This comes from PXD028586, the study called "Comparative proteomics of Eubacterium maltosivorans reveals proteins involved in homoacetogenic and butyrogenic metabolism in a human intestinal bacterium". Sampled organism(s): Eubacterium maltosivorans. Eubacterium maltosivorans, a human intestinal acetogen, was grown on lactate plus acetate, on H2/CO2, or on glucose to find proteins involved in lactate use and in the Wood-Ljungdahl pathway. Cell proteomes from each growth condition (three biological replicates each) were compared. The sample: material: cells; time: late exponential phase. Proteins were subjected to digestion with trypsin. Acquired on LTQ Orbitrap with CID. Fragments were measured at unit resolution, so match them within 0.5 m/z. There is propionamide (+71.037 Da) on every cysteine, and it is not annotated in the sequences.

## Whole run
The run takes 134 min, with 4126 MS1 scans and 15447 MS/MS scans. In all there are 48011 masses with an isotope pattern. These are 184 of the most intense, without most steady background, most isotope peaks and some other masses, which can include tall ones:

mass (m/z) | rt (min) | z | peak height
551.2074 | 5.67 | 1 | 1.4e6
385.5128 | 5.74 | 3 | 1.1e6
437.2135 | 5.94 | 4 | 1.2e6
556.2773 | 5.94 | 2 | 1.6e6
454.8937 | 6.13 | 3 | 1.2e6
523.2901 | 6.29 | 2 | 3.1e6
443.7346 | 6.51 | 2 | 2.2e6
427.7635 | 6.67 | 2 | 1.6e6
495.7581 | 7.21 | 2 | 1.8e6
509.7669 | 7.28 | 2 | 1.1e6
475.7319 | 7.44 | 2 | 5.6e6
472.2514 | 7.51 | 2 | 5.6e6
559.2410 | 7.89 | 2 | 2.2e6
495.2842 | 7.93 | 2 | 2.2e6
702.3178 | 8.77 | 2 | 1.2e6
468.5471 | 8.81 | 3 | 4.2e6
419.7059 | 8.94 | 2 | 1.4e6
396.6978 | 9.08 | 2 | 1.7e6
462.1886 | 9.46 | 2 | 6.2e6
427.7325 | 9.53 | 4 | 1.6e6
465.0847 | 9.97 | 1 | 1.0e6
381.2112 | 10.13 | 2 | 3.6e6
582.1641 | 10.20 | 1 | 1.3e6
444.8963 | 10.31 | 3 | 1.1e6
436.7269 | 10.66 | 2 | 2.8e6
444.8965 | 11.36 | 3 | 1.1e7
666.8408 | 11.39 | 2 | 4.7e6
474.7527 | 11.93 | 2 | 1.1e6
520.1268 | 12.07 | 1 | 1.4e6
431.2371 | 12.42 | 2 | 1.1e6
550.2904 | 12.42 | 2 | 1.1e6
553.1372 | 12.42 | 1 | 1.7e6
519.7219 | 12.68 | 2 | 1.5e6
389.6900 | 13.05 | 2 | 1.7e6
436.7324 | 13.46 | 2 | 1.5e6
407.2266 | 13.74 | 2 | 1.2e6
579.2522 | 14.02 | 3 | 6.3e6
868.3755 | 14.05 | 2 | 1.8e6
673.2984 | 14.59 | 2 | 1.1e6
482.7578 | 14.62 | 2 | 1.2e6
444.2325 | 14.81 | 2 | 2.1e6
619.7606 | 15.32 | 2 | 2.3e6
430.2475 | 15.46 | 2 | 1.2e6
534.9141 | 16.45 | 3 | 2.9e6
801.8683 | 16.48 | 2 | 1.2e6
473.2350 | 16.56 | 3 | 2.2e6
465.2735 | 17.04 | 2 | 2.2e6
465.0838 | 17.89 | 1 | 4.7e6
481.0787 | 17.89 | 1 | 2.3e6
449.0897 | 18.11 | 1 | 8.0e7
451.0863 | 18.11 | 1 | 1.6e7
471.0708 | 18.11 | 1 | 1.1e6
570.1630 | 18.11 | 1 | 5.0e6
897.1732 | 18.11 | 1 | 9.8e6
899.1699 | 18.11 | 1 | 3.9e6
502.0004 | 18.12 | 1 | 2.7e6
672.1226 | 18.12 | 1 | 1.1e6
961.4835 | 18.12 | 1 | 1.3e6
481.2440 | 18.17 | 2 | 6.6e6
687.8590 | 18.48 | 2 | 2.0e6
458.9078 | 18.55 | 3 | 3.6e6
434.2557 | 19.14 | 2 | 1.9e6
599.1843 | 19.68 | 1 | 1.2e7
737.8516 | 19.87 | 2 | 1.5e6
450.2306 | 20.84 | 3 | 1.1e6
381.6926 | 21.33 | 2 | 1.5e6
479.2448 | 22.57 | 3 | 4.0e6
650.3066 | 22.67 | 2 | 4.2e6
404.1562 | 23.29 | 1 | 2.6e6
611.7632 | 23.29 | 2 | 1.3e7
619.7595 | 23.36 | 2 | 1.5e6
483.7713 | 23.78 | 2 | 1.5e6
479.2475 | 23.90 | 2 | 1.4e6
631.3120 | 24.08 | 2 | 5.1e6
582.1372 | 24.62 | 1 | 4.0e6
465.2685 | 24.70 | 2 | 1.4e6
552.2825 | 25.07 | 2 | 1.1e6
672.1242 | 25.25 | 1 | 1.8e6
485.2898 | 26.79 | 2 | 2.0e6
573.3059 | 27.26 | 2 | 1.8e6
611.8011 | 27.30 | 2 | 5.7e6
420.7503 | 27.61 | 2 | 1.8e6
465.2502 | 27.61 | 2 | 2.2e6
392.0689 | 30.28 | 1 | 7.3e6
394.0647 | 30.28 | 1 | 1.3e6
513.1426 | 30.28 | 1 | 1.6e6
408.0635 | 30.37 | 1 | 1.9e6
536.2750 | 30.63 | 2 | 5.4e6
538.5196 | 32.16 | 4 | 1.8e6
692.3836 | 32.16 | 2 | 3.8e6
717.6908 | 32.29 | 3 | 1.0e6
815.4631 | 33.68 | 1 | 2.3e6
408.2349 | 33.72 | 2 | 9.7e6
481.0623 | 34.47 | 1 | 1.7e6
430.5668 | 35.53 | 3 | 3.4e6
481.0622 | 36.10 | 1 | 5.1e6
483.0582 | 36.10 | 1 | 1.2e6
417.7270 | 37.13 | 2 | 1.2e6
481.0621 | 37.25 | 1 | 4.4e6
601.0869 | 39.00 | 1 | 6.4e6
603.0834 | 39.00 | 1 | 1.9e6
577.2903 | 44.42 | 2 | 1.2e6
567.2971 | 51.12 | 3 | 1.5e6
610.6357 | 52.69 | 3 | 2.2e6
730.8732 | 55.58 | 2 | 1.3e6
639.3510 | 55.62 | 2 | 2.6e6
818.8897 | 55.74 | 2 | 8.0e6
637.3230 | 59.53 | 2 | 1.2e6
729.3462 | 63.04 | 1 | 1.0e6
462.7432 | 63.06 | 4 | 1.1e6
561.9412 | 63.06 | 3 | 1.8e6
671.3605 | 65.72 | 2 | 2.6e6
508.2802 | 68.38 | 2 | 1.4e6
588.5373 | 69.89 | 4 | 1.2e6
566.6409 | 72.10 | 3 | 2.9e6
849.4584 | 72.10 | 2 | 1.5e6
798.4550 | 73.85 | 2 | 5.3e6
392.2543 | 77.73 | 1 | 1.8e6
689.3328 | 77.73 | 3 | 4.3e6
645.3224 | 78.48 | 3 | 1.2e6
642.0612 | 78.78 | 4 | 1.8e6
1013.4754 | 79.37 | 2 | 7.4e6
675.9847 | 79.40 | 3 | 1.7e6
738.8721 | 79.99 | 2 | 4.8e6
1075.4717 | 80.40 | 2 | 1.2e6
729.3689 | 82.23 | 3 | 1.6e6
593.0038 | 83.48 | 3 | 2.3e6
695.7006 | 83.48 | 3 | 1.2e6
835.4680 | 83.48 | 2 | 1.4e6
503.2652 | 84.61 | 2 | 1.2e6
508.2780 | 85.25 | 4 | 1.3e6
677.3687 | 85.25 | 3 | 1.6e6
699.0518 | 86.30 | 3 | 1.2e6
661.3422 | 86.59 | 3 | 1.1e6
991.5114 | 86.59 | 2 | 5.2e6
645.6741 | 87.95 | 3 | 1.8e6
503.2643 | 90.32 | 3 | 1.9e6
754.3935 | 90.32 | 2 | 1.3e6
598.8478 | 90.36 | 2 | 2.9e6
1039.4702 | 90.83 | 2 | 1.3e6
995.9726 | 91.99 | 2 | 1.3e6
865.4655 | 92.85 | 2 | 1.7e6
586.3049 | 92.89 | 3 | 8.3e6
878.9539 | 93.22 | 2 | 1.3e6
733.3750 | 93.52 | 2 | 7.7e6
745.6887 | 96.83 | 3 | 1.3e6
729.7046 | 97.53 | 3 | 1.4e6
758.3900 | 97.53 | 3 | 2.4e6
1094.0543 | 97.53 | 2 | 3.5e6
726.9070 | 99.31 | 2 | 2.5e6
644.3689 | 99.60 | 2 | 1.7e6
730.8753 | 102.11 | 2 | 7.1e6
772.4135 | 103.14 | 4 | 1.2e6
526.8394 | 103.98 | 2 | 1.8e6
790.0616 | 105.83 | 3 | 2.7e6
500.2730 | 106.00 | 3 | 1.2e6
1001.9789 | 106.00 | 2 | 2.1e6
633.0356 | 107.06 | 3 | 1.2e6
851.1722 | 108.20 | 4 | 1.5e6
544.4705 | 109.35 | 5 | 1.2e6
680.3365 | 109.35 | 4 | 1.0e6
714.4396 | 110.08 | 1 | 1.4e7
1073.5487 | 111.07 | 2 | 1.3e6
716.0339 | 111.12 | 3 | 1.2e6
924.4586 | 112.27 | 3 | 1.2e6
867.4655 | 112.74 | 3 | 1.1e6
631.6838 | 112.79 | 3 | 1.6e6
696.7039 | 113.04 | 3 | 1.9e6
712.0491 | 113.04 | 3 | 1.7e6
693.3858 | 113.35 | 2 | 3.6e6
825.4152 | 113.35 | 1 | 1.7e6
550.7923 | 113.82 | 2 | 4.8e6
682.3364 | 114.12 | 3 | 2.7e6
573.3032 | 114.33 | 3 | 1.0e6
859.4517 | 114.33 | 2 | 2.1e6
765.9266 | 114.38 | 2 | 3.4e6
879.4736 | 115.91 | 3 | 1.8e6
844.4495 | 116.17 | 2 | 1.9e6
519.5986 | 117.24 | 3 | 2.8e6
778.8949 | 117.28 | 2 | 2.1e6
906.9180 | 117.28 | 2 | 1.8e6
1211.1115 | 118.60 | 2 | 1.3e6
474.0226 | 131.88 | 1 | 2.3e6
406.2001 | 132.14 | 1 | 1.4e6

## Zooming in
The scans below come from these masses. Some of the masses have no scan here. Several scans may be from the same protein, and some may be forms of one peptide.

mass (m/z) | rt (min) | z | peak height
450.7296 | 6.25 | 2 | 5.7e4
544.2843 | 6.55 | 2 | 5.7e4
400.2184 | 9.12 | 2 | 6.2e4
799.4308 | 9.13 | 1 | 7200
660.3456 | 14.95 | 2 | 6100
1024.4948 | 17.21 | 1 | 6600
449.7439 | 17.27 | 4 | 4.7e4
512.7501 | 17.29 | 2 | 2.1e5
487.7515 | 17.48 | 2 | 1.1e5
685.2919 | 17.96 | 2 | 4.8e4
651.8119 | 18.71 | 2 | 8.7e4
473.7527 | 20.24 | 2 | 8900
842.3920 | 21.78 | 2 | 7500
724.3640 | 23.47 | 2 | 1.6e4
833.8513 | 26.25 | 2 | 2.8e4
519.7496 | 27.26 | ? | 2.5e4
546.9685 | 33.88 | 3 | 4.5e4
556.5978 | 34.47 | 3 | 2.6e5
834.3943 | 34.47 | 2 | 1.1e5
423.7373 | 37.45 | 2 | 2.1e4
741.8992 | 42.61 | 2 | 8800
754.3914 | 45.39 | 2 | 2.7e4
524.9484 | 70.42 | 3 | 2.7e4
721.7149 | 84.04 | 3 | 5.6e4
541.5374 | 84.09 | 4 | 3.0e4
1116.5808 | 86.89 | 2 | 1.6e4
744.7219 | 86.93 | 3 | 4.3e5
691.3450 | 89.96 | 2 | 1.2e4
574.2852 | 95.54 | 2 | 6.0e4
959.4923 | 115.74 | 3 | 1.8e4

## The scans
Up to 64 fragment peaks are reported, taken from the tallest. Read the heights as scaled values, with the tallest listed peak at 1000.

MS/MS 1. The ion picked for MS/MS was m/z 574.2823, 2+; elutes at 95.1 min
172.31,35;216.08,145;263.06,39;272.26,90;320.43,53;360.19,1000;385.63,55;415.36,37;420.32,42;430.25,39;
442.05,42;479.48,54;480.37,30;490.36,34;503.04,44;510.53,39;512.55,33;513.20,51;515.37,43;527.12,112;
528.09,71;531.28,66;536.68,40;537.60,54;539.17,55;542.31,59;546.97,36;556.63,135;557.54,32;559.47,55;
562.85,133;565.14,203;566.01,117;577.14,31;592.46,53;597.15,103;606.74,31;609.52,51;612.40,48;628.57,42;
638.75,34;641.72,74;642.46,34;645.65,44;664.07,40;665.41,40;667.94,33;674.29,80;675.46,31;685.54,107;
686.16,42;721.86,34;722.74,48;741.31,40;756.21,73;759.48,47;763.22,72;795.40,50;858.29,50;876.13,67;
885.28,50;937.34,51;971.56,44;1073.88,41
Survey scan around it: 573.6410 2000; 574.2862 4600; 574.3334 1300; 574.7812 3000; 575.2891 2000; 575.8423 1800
Peak assignments: y2 +PR = 272.26 | y6 = 685.54 | b2 +DF = 263.06 | b6 = 577.14 | b7 +W = 763.22 | b8-18 = 858.29 | prec-18^2 = 565.14
Rank 1: DFEAGGWIPR - very high
From: YbhB/YbcL family Raf kinase inhibitor-like protein (CPZ25_014495, A0A4P9CCA2)

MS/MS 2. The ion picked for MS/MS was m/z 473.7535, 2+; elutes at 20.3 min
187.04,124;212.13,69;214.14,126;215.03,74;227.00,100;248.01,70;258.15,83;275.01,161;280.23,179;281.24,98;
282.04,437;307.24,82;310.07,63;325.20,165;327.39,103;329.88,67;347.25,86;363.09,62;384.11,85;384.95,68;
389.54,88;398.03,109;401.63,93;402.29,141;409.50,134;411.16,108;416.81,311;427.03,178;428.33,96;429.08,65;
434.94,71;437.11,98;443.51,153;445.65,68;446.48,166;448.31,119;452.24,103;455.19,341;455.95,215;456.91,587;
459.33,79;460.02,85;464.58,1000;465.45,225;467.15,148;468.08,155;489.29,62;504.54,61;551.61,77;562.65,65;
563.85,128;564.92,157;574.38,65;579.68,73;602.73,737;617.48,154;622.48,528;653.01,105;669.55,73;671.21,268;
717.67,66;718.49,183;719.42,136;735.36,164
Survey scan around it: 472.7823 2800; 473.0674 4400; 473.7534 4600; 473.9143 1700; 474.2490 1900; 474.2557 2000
Peak assignments: y2 +YK = 310.07 | y6 = 622.48 | y7 +I = 735.36 | y8^2 +P = 416.81 | b2 +NP = 212.13 | b3 +I = 325.20 | b3-18 = 307.24 | prec-18^2 = 464.58
Rank 1: NPIGTGPYK - very high
From: ABC transporter substrate-binding protein (CPZ25_012670, A0A4P9C952)

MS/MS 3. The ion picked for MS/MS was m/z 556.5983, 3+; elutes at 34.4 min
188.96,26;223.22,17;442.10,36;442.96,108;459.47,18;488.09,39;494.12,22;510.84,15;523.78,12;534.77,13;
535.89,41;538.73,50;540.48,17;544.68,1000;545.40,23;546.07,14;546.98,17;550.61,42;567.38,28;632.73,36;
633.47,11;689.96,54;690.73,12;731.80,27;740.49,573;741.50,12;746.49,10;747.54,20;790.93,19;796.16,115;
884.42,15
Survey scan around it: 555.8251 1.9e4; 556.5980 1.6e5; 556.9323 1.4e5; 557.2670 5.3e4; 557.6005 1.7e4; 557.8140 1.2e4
Peak assignments: y10^2 = 567.38 | y11^2 +M = 632.73 | y12^2 +N = 689.96 | y13^2 +T = 740.49 | y13^3 = 494.12 | b2 +ST = 188.96 | prec-18^3 = 550.61
Rank 1: STTNMSEEDIDKAVK - very high
From: Chaperone protein DnaK (dnaK, A0A4P9CEY8)

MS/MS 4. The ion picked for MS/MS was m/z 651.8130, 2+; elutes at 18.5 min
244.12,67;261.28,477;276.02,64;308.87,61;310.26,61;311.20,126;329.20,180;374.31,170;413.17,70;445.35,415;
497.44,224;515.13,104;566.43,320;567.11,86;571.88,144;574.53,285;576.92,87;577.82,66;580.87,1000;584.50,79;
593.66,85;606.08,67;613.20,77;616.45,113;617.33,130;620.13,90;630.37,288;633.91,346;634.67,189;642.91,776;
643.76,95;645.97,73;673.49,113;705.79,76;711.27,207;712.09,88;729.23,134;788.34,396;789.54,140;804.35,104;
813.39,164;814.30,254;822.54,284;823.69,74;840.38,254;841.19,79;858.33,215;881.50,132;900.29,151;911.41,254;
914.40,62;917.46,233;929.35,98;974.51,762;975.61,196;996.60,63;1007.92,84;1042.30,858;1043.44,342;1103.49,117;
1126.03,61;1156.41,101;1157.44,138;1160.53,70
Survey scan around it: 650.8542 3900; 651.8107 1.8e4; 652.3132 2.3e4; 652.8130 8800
Peak assignments: y2 +NK = 261.28 | y3 +I = 374.31 | y4 +A = 445.35 | y5 +E = 574.53 | y6 +V = 673.49 | y7 +D = 788.34 | y8 +E = 917.46 | y9 +G = 974.51 | y10 +E = 1103.49 | y11 +G = 1160.53 | y11^2 = 580.87 | y12^2 +A = 616.45 | b4 = 329.20 | b6 +GE = 515.13 | b7 +D = 630.37 | b8 +V = 729.23 | b9 +E = 858.33 | b10 +A = 929.35 | b11 +I = 1042.30 | b12 +N = 1156.41 | y2-17 = 244.12 | b4-18 = 311.20 | b8-18 = 711.27 | b9-18 = 840.38 | b10-18 = 911.41 | prec-18^2 = 642.91 | b8-18 isotope = 712.09 | b9-18 isotope = 841.19 | y9 isotope = 975.61 | b11 isotope = 1043.44
Rank 1: AAGEGEDVEAINK - very high
From: Chaperone protein DnaK (dnaK, A0A4P9CEY8)

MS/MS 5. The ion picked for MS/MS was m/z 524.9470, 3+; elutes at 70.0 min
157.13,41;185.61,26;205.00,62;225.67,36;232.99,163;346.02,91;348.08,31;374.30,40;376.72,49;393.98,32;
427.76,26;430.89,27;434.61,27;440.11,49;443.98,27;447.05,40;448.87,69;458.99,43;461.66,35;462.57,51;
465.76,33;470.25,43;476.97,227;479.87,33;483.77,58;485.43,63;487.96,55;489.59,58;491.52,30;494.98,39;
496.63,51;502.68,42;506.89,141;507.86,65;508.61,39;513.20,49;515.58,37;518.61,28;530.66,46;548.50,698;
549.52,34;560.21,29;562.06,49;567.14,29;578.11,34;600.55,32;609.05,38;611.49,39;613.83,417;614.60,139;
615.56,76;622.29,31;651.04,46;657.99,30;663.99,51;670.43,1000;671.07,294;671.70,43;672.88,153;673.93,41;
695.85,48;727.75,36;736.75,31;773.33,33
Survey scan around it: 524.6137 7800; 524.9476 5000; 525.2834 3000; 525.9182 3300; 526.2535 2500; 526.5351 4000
Peak assignments: y10^2 = 548.50 | y11^2 +M = 613.83 | y12^2 +I = 670.43 | b2 +TM = 232.99 | b3 +I = 346.02 | b4 +M = 476.97 | a2 = 205.00
Rank 1: TMIMPEKPGLGLER as its M+1 isotope - very low
From: Dipeptide epimerase (CPZ25_008125, A0A4P9C774), if the peptide is right

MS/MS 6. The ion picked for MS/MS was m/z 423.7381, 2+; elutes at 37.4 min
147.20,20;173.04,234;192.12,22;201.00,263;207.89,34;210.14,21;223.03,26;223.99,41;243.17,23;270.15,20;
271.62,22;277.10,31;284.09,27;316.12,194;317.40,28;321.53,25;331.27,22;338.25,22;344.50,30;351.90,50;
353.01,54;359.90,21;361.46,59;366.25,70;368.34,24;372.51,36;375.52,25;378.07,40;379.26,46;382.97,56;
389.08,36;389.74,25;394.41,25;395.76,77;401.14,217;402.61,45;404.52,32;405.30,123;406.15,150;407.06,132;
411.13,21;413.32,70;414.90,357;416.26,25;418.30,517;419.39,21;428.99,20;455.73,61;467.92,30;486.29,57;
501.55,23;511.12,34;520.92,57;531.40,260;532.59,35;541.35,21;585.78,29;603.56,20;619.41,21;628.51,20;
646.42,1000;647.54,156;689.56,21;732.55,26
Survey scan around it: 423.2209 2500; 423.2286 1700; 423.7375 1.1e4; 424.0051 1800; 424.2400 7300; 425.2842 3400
Peak assignments: y4 = 418.30 | y5 +I = 531.40 | y6 +D = 646.42 | b3 +SLD = 316.12 | b5 +IG = 486.29 | a2 = 173.04 | b2 or y4-18^2 = 201.00 | prec-18^2 = 414.90 | y4 isotope = 419.39 | y5 isotope = 532.59 | y6 isotope = 647.54
Rank 1: SLDIGSVR - very high
From: Ppx/GppA family phosphatase (CPZ25_009185, A0A4P9C7I8)

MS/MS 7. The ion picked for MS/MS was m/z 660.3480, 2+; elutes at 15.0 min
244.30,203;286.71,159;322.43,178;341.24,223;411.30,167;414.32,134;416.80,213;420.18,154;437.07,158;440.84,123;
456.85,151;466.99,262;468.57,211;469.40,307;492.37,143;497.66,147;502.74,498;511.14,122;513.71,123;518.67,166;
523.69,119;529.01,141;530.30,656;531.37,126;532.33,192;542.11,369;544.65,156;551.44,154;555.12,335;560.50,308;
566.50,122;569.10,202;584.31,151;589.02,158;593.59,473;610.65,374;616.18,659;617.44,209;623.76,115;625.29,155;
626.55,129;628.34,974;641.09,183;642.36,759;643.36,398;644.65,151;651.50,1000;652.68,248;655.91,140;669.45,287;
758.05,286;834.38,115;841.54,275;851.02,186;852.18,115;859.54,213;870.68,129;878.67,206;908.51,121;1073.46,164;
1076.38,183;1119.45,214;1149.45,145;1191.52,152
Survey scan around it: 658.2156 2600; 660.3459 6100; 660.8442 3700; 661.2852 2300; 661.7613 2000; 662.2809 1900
Peak assignments: y2 +PK = 244.30 | y3 +P = 341.24 | y4 +K = 469.40 | y5 +D = 584.31 | y8 +GTV = 841.54 | y9^2 +Y = 502.74 | y10 +D = 1119.45 | y10^2 = 560.50 | y11^2 +T = 610.65 | b10 = 1076.38 | prec-18^2 = 651.50
Rank 1: VTDYGTVDKPPK - very high
From: Translation initiation factor IF-3 (infC, A0A4P9C753)

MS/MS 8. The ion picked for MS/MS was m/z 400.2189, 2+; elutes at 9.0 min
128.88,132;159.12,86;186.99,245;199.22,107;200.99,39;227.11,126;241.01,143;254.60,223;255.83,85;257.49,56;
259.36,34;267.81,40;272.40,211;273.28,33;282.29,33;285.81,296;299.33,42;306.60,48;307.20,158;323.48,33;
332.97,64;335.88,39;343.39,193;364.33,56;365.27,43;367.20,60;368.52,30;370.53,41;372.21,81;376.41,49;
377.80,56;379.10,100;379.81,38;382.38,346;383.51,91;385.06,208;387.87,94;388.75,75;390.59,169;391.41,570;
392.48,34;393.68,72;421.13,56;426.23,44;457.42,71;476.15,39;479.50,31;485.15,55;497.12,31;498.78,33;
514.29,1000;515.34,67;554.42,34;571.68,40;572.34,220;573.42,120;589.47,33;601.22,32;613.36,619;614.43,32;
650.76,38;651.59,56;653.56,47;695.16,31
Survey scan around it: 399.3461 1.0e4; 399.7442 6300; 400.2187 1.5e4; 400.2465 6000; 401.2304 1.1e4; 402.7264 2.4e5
Peak assignments: y4 = 457.42 | y5 +G = 514.29 | y6 +V = 613.36 | y6^2 = 307.20 | b2 +DA = 186.99 | a2 = 159.12 | prec-18^2 = 391.41 | y5 isotope = 515.34 | y6 isotope = 614.43
Rank 1: DAVGPNVK - very high
From: Dipeptide epimerase (CPZ25_008125, A0A4P9C774)

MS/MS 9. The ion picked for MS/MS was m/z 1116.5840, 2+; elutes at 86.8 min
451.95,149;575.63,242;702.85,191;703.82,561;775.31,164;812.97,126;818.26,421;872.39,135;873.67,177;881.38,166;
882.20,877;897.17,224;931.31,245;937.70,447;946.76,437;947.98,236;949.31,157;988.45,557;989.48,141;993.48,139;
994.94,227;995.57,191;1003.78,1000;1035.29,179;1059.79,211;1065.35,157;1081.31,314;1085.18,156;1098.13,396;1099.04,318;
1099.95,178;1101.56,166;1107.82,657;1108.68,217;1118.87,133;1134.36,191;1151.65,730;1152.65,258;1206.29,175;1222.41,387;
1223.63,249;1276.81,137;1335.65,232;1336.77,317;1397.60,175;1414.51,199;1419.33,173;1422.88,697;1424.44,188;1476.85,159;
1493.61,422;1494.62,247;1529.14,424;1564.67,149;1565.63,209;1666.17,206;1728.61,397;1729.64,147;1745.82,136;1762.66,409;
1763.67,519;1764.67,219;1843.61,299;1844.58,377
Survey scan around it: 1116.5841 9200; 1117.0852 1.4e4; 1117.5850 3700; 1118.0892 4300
Peak assignments: y7 = 818.26 | y8 +L = 931.31 | y9 +G = 988.45 | y10 +Y = 1151.65 | y11 +A = 1222.41 | y12 +L = 1335.65 | y13 +S = 1422.88 | y14 +A = 1493.61 | y15 +A = 1564.67 | y17 +PT = 1762.66 | y17^2 = 882.20 | y18^2 +E = 946.76 | y19^2 +N = 1003.78 | b9 = 897.17 | b11 +LA = 1081.31 | b14 +YGL = 1414.51 | b17 +DKA = 1728.61 | b18 +D = 1843.61 | y10-17 = 1134.36 | y17-17 = 1745.82 | b4-18 = 451.95 | b10-17 = 993.48 | b14-17 = 1397.60 | prec-18^2 = 1107.82 | y9 isotope = 989.48 | y10 isotope = 1152.65 | y14 isotope = 1494.62 | b17 isotope = 1729.64 | y17 isotope = 1763.67 | b18 isotope = 1844.58
Rank 1: IINEPTAASLAYGLDKADNQK - very high
From: Chaperone protein DnaK (dnaK, A0A4P9CEY8)

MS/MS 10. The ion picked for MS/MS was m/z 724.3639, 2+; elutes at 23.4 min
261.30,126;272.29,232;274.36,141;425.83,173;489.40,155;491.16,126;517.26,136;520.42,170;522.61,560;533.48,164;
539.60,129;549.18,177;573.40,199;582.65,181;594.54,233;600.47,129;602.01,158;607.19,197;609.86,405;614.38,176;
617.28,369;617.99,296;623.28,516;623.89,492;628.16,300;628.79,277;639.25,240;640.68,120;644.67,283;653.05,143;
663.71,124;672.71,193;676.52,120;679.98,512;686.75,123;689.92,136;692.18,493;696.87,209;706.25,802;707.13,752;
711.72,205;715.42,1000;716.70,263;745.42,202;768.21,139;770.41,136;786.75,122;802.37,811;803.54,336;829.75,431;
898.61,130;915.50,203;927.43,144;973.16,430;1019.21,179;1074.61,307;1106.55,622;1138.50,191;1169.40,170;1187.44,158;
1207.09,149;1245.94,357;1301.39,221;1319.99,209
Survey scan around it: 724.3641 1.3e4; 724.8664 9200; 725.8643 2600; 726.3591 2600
Peak assignments: y2 +NK = 261.30 | y5 +NEL = 617.28 | y6 +K = 745.42 | y7 +G = 802.37 | y8 +L = 915.50 | y10^2 +AG = 522.61 | y12 +SD = 1245.94 | y12^2 = 623.28 | b6 = 533.48 | b11 = 1074.61 | b12 +L = 1187.44 | b12^2 = 594.54 | y8-17 = 898.61 | b3-18 = 272.29 | b10-18 = 927.43 | prec-18^2 = 715.42 | y7 isotope = 803.54
Rank 1: AMSDAGLGKNELNK - very high
From: Chaperone protein DnaK (dnaK, A0A4P9CEY8)

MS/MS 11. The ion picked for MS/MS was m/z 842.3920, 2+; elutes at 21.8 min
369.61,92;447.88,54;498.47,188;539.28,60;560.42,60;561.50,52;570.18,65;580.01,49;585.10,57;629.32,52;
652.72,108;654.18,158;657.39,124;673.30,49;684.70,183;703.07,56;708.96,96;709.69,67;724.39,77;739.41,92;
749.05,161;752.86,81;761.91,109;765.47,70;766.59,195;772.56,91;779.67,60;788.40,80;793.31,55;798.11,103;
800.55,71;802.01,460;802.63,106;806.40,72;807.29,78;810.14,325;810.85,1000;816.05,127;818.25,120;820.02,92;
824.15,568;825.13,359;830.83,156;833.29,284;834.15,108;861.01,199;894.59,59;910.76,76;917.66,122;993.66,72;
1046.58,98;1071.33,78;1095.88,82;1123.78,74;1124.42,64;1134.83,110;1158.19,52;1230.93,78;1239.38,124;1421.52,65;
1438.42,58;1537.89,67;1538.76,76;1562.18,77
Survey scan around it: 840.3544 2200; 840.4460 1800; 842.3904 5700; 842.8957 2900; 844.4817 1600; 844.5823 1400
Peak assignments: y5 = 560.42 | y6 +I = 673.30 | y7 +D = 788.40 | y8 +E = 917.66 | y9 +E = 1046.58 | b10 = 1124.42 | b11 +D = 1239.38 | b14 +KAV = 1537.89 | b13-17 = 1421.52 | y13-18^2 or a7 = 739.41 | prec-18^2 = 833.29 | b14 isotope = 1538.76
Rank 1: STTNM(+15.99)SEEDIDKAVK - very high
From: Chaperone protein DnaK (dnaK, A0A4P9CEY8)

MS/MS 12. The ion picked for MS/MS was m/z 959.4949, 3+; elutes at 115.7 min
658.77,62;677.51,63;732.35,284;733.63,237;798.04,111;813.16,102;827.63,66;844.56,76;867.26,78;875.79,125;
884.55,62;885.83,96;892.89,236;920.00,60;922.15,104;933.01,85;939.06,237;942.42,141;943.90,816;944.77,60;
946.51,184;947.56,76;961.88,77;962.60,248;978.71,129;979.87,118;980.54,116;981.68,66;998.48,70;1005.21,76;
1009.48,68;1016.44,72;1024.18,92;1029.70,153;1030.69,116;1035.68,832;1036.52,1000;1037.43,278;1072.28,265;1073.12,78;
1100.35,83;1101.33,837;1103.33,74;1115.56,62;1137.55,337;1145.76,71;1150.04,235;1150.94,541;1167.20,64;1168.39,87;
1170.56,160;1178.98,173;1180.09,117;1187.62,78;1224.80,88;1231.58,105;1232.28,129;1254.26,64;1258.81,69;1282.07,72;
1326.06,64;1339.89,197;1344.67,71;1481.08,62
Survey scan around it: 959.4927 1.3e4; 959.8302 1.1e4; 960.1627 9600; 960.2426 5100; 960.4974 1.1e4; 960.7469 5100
Peak assignments: y17^2 = 943.90 | y19^2 +GQ = 1036.52 | y20^2 +A = 1072.28 | y21^2 +G = 1100.35 | y22^2 +V = 1150.04 | y23^2 +Y = 1231.58 | y24^2 +T = 1282.07 | y25^3 +L = 892.89 | b6 = 677.51 | b15^2 = 732.35 | b9-18 = 844.56 | b19^2 or a10 = 962.60
Rank 1: SILTYVGAGQMASALTYPVIENGHEVR - high
From: Glycerol-3-phosphate dehydrogenase (CPZ25_000510, A0A4V1GLH9)

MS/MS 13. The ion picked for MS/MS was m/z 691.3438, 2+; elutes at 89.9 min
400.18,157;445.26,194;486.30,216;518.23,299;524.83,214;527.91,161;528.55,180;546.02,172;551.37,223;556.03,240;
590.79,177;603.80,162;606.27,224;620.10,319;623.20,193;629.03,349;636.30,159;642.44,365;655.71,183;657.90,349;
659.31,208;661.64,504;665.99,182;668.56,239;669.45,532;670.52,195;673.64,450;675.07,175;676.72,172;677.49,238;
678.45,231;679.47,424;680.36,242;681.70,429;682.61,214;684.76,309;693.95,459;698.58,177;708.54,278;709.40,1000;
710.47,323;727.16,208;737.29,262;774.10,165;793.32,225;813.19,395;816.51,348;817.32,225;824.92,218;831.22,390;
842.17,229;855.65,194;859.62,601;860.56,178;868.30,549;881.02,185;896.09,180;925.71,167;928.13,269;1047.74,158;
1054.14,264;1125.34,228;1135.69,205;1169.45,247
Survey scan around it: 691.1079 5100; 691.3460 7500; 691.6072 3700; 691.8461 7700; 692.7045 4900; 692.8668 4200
Peak assignments: y6 = 737.29 | y7 +M = 868.30 | y9 +DW = 1169.45 | b7 = 831.22
Rank 1: VIDWMADEFKK - high
From: Chaperone protein DnaK (dnaK, A0A4P9CEY8)

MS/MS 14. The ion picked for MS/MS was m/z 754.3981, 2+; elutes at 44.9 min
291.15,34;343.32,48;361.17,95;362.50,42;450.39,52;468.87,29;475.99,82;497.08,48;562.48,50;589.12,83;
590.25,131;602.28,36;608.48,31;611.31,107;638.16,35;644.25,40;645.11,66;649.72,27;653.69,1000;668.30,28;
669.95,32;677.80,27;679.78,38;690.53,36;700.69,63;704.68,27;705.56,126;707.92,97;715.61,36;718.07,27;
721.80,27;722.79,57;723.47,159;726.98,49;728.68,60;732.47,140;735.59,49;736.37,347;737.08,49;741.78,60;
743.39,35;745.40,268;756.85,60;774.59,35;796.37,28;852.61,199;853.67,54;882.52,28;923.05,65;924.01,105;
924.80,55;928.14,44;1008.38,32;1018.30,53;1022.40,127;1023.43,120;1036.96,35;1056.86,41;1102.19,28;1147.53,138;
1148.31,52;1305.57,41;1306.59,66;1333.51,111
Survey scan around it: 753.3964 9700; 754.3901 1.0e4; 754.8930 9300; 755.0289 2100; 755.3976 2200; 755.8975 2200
Peak assignments: y3 +GER = 361.17 | y4 +D = 475.99 | y6 +TK = 705.56 | y7 +F = 852.61 | y9 +VA = 1022.40 | y12^2 +PSV = 653.69 | b11 = 1147.53 | b13 +GE = 1333.51 | b7-18 = 638.16 | prec-18^2 = 745.40 | y7 isotope = 853.67
Rank 1: TTPSVVAFTKDGER - high
From: Chaperone protein DnaK (dnaK, A0A4P9CEY8)

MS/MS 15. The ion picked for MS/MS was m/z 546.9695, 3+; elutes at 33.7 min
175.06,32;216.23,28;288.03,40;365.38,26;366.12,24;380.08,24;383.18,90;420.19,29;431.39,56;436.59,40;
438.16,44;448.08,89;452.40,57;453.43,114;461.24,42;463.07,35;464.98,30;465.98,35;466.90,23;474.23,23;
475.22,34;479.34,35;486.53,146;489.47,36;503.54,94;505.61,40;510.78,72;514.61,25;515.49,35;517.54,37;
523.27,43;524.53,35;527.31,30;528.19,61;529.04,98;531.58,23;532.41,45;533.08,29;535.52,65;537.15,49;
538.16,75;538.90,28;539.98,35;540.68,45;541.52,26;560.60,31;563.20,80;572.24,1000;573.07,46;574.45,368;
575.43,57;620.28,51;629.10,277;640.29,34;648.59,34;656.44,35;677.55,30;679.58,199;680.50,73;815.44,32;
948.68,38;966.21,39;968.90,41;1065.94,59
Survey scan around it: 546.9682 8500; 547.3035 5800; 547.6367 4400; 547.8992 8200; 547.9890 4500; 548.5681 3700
Peak assignments: y4 = 503.54 | y5 +A = 574.45 | y8^2 +RTV = 465.98 | y10^2 +PD = 572.24 | y11^2 +N = 629.10 | y12^2 +T = 679.58 | y12^3 = 453.43 | b4 = 383.18 | y10-18^2 = 563.20 | b5-18 = 479.34 | y13^3 or y4-17 = 486.53 | y5 isotope = 575.43
Rank 1: (-17.03)-QAVTNPDRTVASIKR - very high
From: Chaperone protein DnaK (dnaK, A0A4P9CEY8)

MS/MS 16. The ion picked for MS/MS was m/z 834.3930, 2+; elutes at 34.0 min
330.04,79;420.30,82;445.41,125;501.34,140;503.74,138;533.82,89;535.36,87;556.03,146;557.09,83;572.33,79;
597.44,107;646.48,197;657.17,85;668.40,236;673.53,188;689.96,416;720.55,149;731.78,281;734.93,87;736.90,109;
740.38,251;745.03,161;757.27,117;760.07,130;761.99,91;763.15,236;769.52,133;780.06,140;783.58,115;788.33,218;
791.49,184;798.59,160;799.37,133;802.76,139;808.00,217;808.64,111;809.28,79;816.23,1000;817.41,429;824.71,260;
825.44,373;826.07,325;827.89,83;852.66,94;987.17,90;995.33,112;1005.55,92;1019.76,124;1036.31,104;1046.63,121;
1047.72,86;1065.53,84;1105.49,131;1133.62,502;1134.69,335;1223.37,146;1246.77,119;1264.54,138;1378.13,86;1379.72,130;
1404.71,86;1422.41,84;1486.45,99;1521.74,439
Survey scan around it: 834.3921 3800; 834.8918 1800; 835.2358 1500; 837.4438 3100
Compared with scan 11, this peptide measures about 16.00 Da lighter. Recurring here: that scan's y6, y7 and y9. Shifted by that mass: scan 11's b11 to 1223.37, b14 to 1521.74.
Peak assignments: y4 = 445.41 | y6 +ID = 673.53 | y7 +D = 788.33 | y9 +EE = 1046.63 | y10 +S = 1133.62 | y11 +M = 1264.54 | y12^2 +N = 689.96 | y13^2 +T = 740.38 | b5 = 535.36 | b9 = 995.33 | b11 +ID = 1223.37 | b14 +KAV = 1521.74 | b13-18 = 1404.71 | prec-18^2 = 825.44 | y9 isotope = 1047.72 | y10 isotope = 1134.69
Rank 1: STTNMSEEDIDKAVK - very high
From: Chaperone protein DnaK (dnaK, A0A4P9CEY8)

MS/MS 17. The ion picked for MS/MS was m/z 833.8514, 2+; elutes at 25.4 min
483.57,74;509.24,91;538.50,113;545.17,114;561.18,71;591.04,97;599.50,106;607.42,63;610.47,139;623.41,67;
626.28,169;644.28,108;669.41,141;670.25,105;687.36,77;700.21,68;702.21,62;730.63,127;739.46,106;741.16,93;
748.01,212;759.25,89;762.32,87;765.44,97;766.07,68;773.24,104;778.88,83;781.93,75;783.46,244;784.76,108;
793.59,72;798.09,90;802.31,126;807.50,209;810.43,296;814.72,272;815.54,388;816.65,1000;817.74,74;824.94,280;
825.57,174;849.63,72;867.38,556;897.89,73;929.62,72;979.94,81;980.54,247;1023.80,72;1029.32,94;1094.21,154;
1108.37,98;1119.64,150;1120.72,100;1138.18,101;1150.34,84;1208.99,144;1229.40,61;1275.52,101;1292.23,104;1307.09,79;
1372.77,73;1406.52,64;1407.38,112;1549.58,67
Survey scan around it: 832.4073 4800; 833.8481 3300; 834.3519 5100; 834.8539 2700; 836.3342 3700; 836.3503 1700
Peak assignments: y7 = 810.43 | y8 +G = 867.38 | y9 +L = 980.54 | y14^2 = 748.01 | b7 = 687.36 | b11 = 1029.32 | b14 +DFD = 1406.52 | y7-17 = 793.59 | b7-18 = 669.41 | b8-17 = 783.46 | a6 = 545.17 | prec-18^2 = 824.94
Rank 1: ATN(+0.98)GNNNLGGDDFDNK - moderate / ATNGN(+0.98)NNLGGDDFDNK - very low
The doubt is over which residue is modified.
From: Chaperone protein DnaK (dnaK, A0A4P9CEY8)

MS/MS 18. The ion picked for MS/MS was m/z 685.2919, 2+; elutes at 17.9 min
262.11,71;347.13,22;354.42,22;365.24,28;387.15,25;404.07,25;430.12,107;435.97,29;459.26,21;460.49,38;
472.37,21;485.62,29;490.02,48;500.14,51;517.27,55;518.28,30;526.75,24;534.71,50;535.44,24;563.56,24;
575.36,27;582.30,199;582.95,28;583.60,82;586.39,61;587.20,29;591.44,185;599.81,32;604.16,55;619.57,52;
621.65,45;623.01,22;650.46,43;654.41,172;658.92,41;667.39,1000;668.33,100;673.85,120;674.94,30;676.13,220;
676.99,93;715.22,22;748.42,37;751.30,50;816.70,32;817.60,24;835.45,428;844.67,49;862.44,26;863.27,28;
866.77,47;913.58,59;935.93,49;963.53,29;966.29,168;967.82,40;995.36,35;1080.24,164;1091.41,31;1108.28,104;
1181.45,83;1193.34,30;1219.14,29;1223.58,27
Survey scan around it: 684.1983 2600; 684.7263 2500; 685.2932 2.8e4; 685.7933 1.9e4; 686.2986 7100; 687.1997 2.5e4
Relative to scan 16, the neutral mass is about 298.20 Da lighter. Recurring here: that scan's b9 and b11. Moved by the same mass, divided by the ion's charge: that scan's y9 to 748.42 (y6 here), y10 to 835.45 (y7 here), y11 to 966.29 (y8 here), y13^2 to 591.44 (y10^2 here).
Peak assignments: y6 = 748.42 | y7 +S = 835.45 | y8 +M = 966.29 | y9 +N = 1080.24 | y10 +T = 1181.45 | y10^2 = 591.44 | b4 = 404.07 | b7 +MSE = 751.30 | b9 +ED = 995.36 | b10 +I = 1108.28 | b11 +D = 1223.58 | y10-18^2 = 582.30 | b4-17 = 387.15 | b5-18 = 517.27 | b6-18 = 604.16 | b8-18 = 862.44 | b8-17 = 863.27 | b10-17 = 1091.41 | prec-18^2 = 676.13
Rank 1: STTNMSEEDIDK - very high
From: Chaperone protein DnaK (dnaK, A0A4P9CEY8)

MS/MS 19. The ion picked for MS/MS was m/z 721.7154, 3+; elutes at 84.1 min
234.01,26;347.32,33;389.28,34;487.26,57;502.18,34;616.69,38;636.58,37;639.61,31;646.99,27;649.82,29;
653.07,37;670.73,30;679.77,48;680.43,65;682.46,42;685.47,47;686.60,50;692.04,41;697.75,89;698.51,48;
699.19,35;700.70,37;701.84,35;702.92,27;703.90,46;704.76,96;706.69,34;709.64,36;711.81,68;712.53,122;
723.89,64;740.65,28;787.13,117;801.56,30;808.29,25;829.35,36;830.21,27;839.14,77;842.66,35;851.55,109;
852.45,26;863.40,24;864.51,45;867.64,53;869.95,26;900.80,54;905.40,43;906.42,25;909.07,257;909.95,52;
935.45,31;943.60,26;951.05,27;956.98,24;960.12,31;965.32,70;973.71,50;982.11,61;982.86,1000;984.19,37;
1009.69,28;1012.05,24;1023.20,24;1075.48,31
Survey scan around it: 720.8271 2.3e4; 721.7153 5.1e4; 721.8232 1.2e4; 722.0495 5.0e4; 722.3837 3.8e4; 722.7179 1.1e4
Peak assignments: y2 +SK = 234.01 | y5 +GPV = 487.26 | y15^2 = 787.13 | y16^2 +E = 851.55 | y17^2 +D = 909.07 | y18^2 +F = 982.86 | b3 +AKF = 347.32
Rank 1: AKFDELTSGLVRETEGPVSK - very high
From: Chaperone protein DnaK (dnaK, A0A4P9CEY8)

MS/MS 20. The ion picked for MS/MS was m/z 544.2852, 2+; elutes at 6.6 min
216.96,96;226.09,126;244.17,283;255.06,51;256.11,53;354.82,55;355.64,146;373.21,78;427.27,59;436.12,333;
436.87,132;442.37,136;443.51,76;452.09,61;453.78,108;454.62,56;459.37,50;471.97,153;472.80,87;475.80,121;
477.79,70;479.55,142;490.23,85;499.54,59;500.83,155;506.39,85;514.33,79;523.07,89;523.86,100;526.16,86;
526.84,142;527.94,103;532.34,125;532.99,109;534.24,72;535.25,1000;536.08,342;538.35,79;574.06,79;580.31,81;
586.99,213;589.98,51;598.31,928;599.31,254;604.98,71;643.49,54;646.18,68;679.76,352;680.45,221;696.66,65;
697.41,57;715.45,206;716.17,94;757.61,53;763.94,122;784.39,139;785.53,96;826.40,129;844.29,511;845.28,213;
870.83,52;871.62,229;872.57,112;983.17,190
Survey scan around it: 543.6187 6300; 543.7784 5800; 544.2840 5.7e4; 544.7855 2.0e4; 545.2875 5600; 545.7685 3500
Peak assignments: y2 +PK = 244.17 | y5 +PKE = 598.31 | y7 +SV = 784.39 | y8 +S = 871.62 | y8^2 = 436.12 | y9^2 +E = 500.83 | b2 +SE = 216.96 | b5 +SSV = 490.23 | b7 +PK = 715.45 | b8 +E = 844.29 | y2-18 = 226.09 | y5-18 = 580.31 | b8-18 = 826.40 | prec-18^2 = 535.25 | y5 isotope = 599.31 | b8 isotope = 845.28 | y8 isotope = 872.57
Rank 1: SESSVPKEPK - very high
From: Ppx/GppA family phosphatase (CPZ25_009185, A0A4P9C7I8)

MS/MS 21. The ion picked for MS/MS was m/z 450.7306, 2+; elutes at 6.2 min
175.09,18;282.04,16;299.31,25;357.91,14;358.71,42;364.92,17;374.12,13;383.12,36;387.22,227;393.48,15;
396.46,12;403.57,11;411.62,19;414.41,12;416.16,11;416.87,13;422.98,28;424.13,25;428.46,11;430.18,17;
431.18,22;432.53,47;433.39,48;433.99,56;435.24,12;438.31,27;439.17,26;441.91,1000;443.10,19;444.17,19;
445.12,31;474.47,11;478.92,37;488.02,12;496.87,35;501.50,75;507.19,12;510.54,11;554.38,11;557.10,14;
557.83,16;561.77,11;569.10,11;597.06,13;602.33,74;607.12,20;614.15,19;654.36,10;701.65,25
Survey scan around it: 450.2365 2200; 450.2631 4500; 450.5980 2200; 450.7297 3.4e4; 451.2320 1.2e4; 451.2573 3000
Peak assignments: y3 +PDR = 387.22 | y4 +N = 501.50 | y5 +T = 602.33 | b3 +QAV = 299.31 | prec-18^2 = 441.91
Rank 1: QAVTNPDR - very high
From: Chaperone protein DnaK (dnaK, A0A4P9CEY8)

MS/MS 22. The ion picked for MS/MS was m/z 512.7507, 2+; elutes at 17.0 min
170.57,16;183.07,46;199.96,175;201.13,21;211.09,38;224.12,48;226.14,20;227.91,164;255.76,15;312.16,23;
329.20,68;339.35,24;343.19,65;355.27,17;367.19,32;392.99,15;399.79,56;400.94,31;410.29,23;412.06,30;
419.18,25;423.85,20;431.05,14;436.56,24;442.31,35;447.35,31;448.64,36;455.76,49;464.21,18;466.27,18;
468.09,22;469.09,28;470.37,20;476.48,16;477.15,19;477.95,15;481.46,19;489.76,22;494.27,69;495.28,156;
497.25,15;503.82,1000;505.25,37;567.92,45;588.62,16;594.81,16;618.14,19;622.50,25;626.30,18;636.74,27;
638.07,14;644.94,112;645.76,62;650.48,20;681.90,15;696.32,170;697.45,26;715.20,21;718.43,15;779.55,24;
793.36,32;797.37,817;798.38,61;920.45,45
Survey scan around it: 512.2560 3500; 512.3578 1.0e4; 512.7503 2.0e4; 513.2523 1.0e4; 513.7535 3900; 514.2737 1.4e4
Peak assignments: y6 = 696.32 | y7 +T = 797.37 | y8^2 +L = 455.76 | b2 +NL = 227.91 | b3 +T = 329.20 | b7 = 715.20 | b2-17 = 211.09 | b3-17 = 312.16 | a2 = 199.96 | prec-18^2 = 503.82 | y7 isotope = 798.38
Rank 1: NLTGEEAYK - very high
From: Chaperone protein DnaK (dnaK, A0A4P9CEY8)

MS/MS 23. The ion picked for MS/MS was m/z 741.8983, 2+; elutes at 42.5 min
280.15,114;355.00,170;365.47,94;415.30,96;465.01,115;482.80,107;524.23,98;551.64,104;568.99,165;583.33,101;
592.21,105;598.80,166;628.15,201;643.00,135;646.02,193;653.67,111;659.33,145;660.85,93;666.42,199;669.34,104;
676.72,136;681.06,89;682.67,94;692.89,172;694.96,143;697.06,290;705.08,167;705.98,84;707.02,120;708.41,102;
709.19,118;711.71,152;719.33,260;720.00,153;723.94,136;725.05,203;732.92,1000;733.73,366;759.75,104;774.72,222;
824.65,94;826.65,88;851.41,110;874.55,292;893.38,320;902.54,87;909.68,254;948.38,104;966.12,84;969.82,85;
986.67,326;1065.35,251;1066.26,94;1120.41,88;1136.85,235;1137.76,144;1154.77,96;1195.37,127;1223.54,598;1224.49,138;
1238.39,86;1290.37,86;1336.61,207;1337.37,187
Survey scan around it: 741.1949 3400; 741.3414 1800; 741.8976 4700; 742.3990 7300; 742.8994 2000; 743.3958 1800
Peak assignments: y9 = 986.67 | b7 = 709.19 | b12 = 1223.54 | b13 +I = 1336.61 | prec-18^2 = 732.92 | b12 isotope = 1224.49
Rank 1: (-17.03)-QAVTNPDRTVASIK - very high
From: Chaperone protein DnaK (dnaK, A0A4P9CEY8)

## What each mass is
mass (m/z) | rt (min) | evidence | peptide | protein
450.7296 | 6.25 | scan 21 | QAVTNPDR | dnaK
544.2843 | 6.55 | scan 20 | SESSVPKEPK | Ppx/GppA family phosphatase (A0A4P9C7I8)
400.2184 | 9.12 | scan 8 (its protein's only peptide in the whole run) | DAVGPNVK | Dipeptide epimerase (A0A4P9C774) (rests on one peptide)
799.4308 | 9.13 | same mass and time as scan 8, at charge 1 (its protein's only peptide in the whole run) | DAVGPNVK | Dipeptide epimerase (A0A4P9C774) (rests on one peptide)
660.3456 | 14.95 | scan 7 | VTDYGTVDKPPK | infC
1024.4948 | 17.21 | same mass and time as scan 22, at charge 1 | NLTGEEAYK | dnaK
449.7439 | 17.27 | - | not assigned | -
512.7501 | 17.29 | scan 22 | NLTGEEAYK | dnaK
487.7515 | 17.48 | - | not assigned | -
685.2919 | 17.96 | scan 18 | STTNMSEEDIDK | dnaK
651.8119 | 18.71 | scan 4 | AAGEGEDVEAINK | dnaK
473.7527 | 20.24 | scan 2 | NPIGTGPYK | ABC transporter substrate-binding protein (A0A4P9C952)
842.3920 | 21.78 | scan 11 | STTNM(+15.99)SEEDIDKAVK | dnaK
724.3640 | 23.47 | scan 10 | AMSDAGLGKNELNK | dnaK
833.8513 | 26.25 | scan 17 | ATN(+0.98)GNNNLGGDDFDNK (site uncertain) | dnaK
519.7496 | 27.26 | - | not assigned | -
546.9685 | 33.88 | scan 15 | (-17.03)-QAVTNPDRTVASIKR | dnaK
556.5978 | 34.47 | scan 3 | STTNMSEEDIDKAVK | dnaK
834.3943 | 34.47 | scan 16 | STTNMSEEDIDKAVK | dnaK
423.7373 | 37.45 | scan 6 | SLDIGSVR | Ppx/GppA family phosphatase (A0A4P9C7I8)
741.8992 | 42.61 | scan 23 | (-17.03)-QAVTNPDRTVASIK | dnaK
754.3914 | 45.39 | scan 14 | TTPSVVAFTKDGER | dnaK
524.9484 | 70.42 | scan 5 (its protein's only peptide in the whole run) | TMIMPEKPGLGLER as its M+1 isotope (only a guess) | Dipeptide epimerase (A0A4P9C774), if the peptide is right (rests on one peptide)
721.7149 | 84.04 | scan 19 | AKFDELTSGLVRETEGPVSK | dnaK
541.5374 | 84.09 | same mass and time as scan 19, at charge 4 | AKFDELTSGLVRETEGPVSK | dnaK
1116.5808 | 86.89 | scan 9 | IINEPTAASLAYGLDKADNQK | dnaK
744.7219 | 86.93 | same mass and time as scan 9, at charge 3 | IINEPTAASLAYGLDKADNQK | dnaK
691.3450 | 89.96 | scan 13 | VIDWMADEFKK | dnaK
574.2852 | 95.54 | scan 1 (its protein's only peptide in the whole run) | DFEAGGWIPR | YbhB/YbcL family Raf kinase inhibitor-like protein (A0A4P9CCA2) (rests on one peptide)
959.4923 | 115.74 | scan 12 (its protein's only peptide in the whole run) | SILTYVGAGQMASALTYPVIENGHEVR | Glycerol-3-phosphate dehydrogenase (A0A4V1GLH9) (rests on one peptide)

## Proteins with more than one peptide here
- Scans 3, 4, 9, 10, 11, 13, 14, 15, 16, 17, 18, 19, 21, 22 and 23: 13 peptides of Chaperone protein DnaK (dnaK, A0A4P9CEY8). These scans cover residues 37-50, 59-73, 146-166, 193-219, 276-309, 328-336, 476-490 and 547-559 of its 611 residues.
- Scans 6 and 20: 2 peptides of Ppx/GppA family phosphatase (CPZ25_009185, A0A4P9C7I8). These scans cover residues 2-11 and 164-171 of its 317 residues.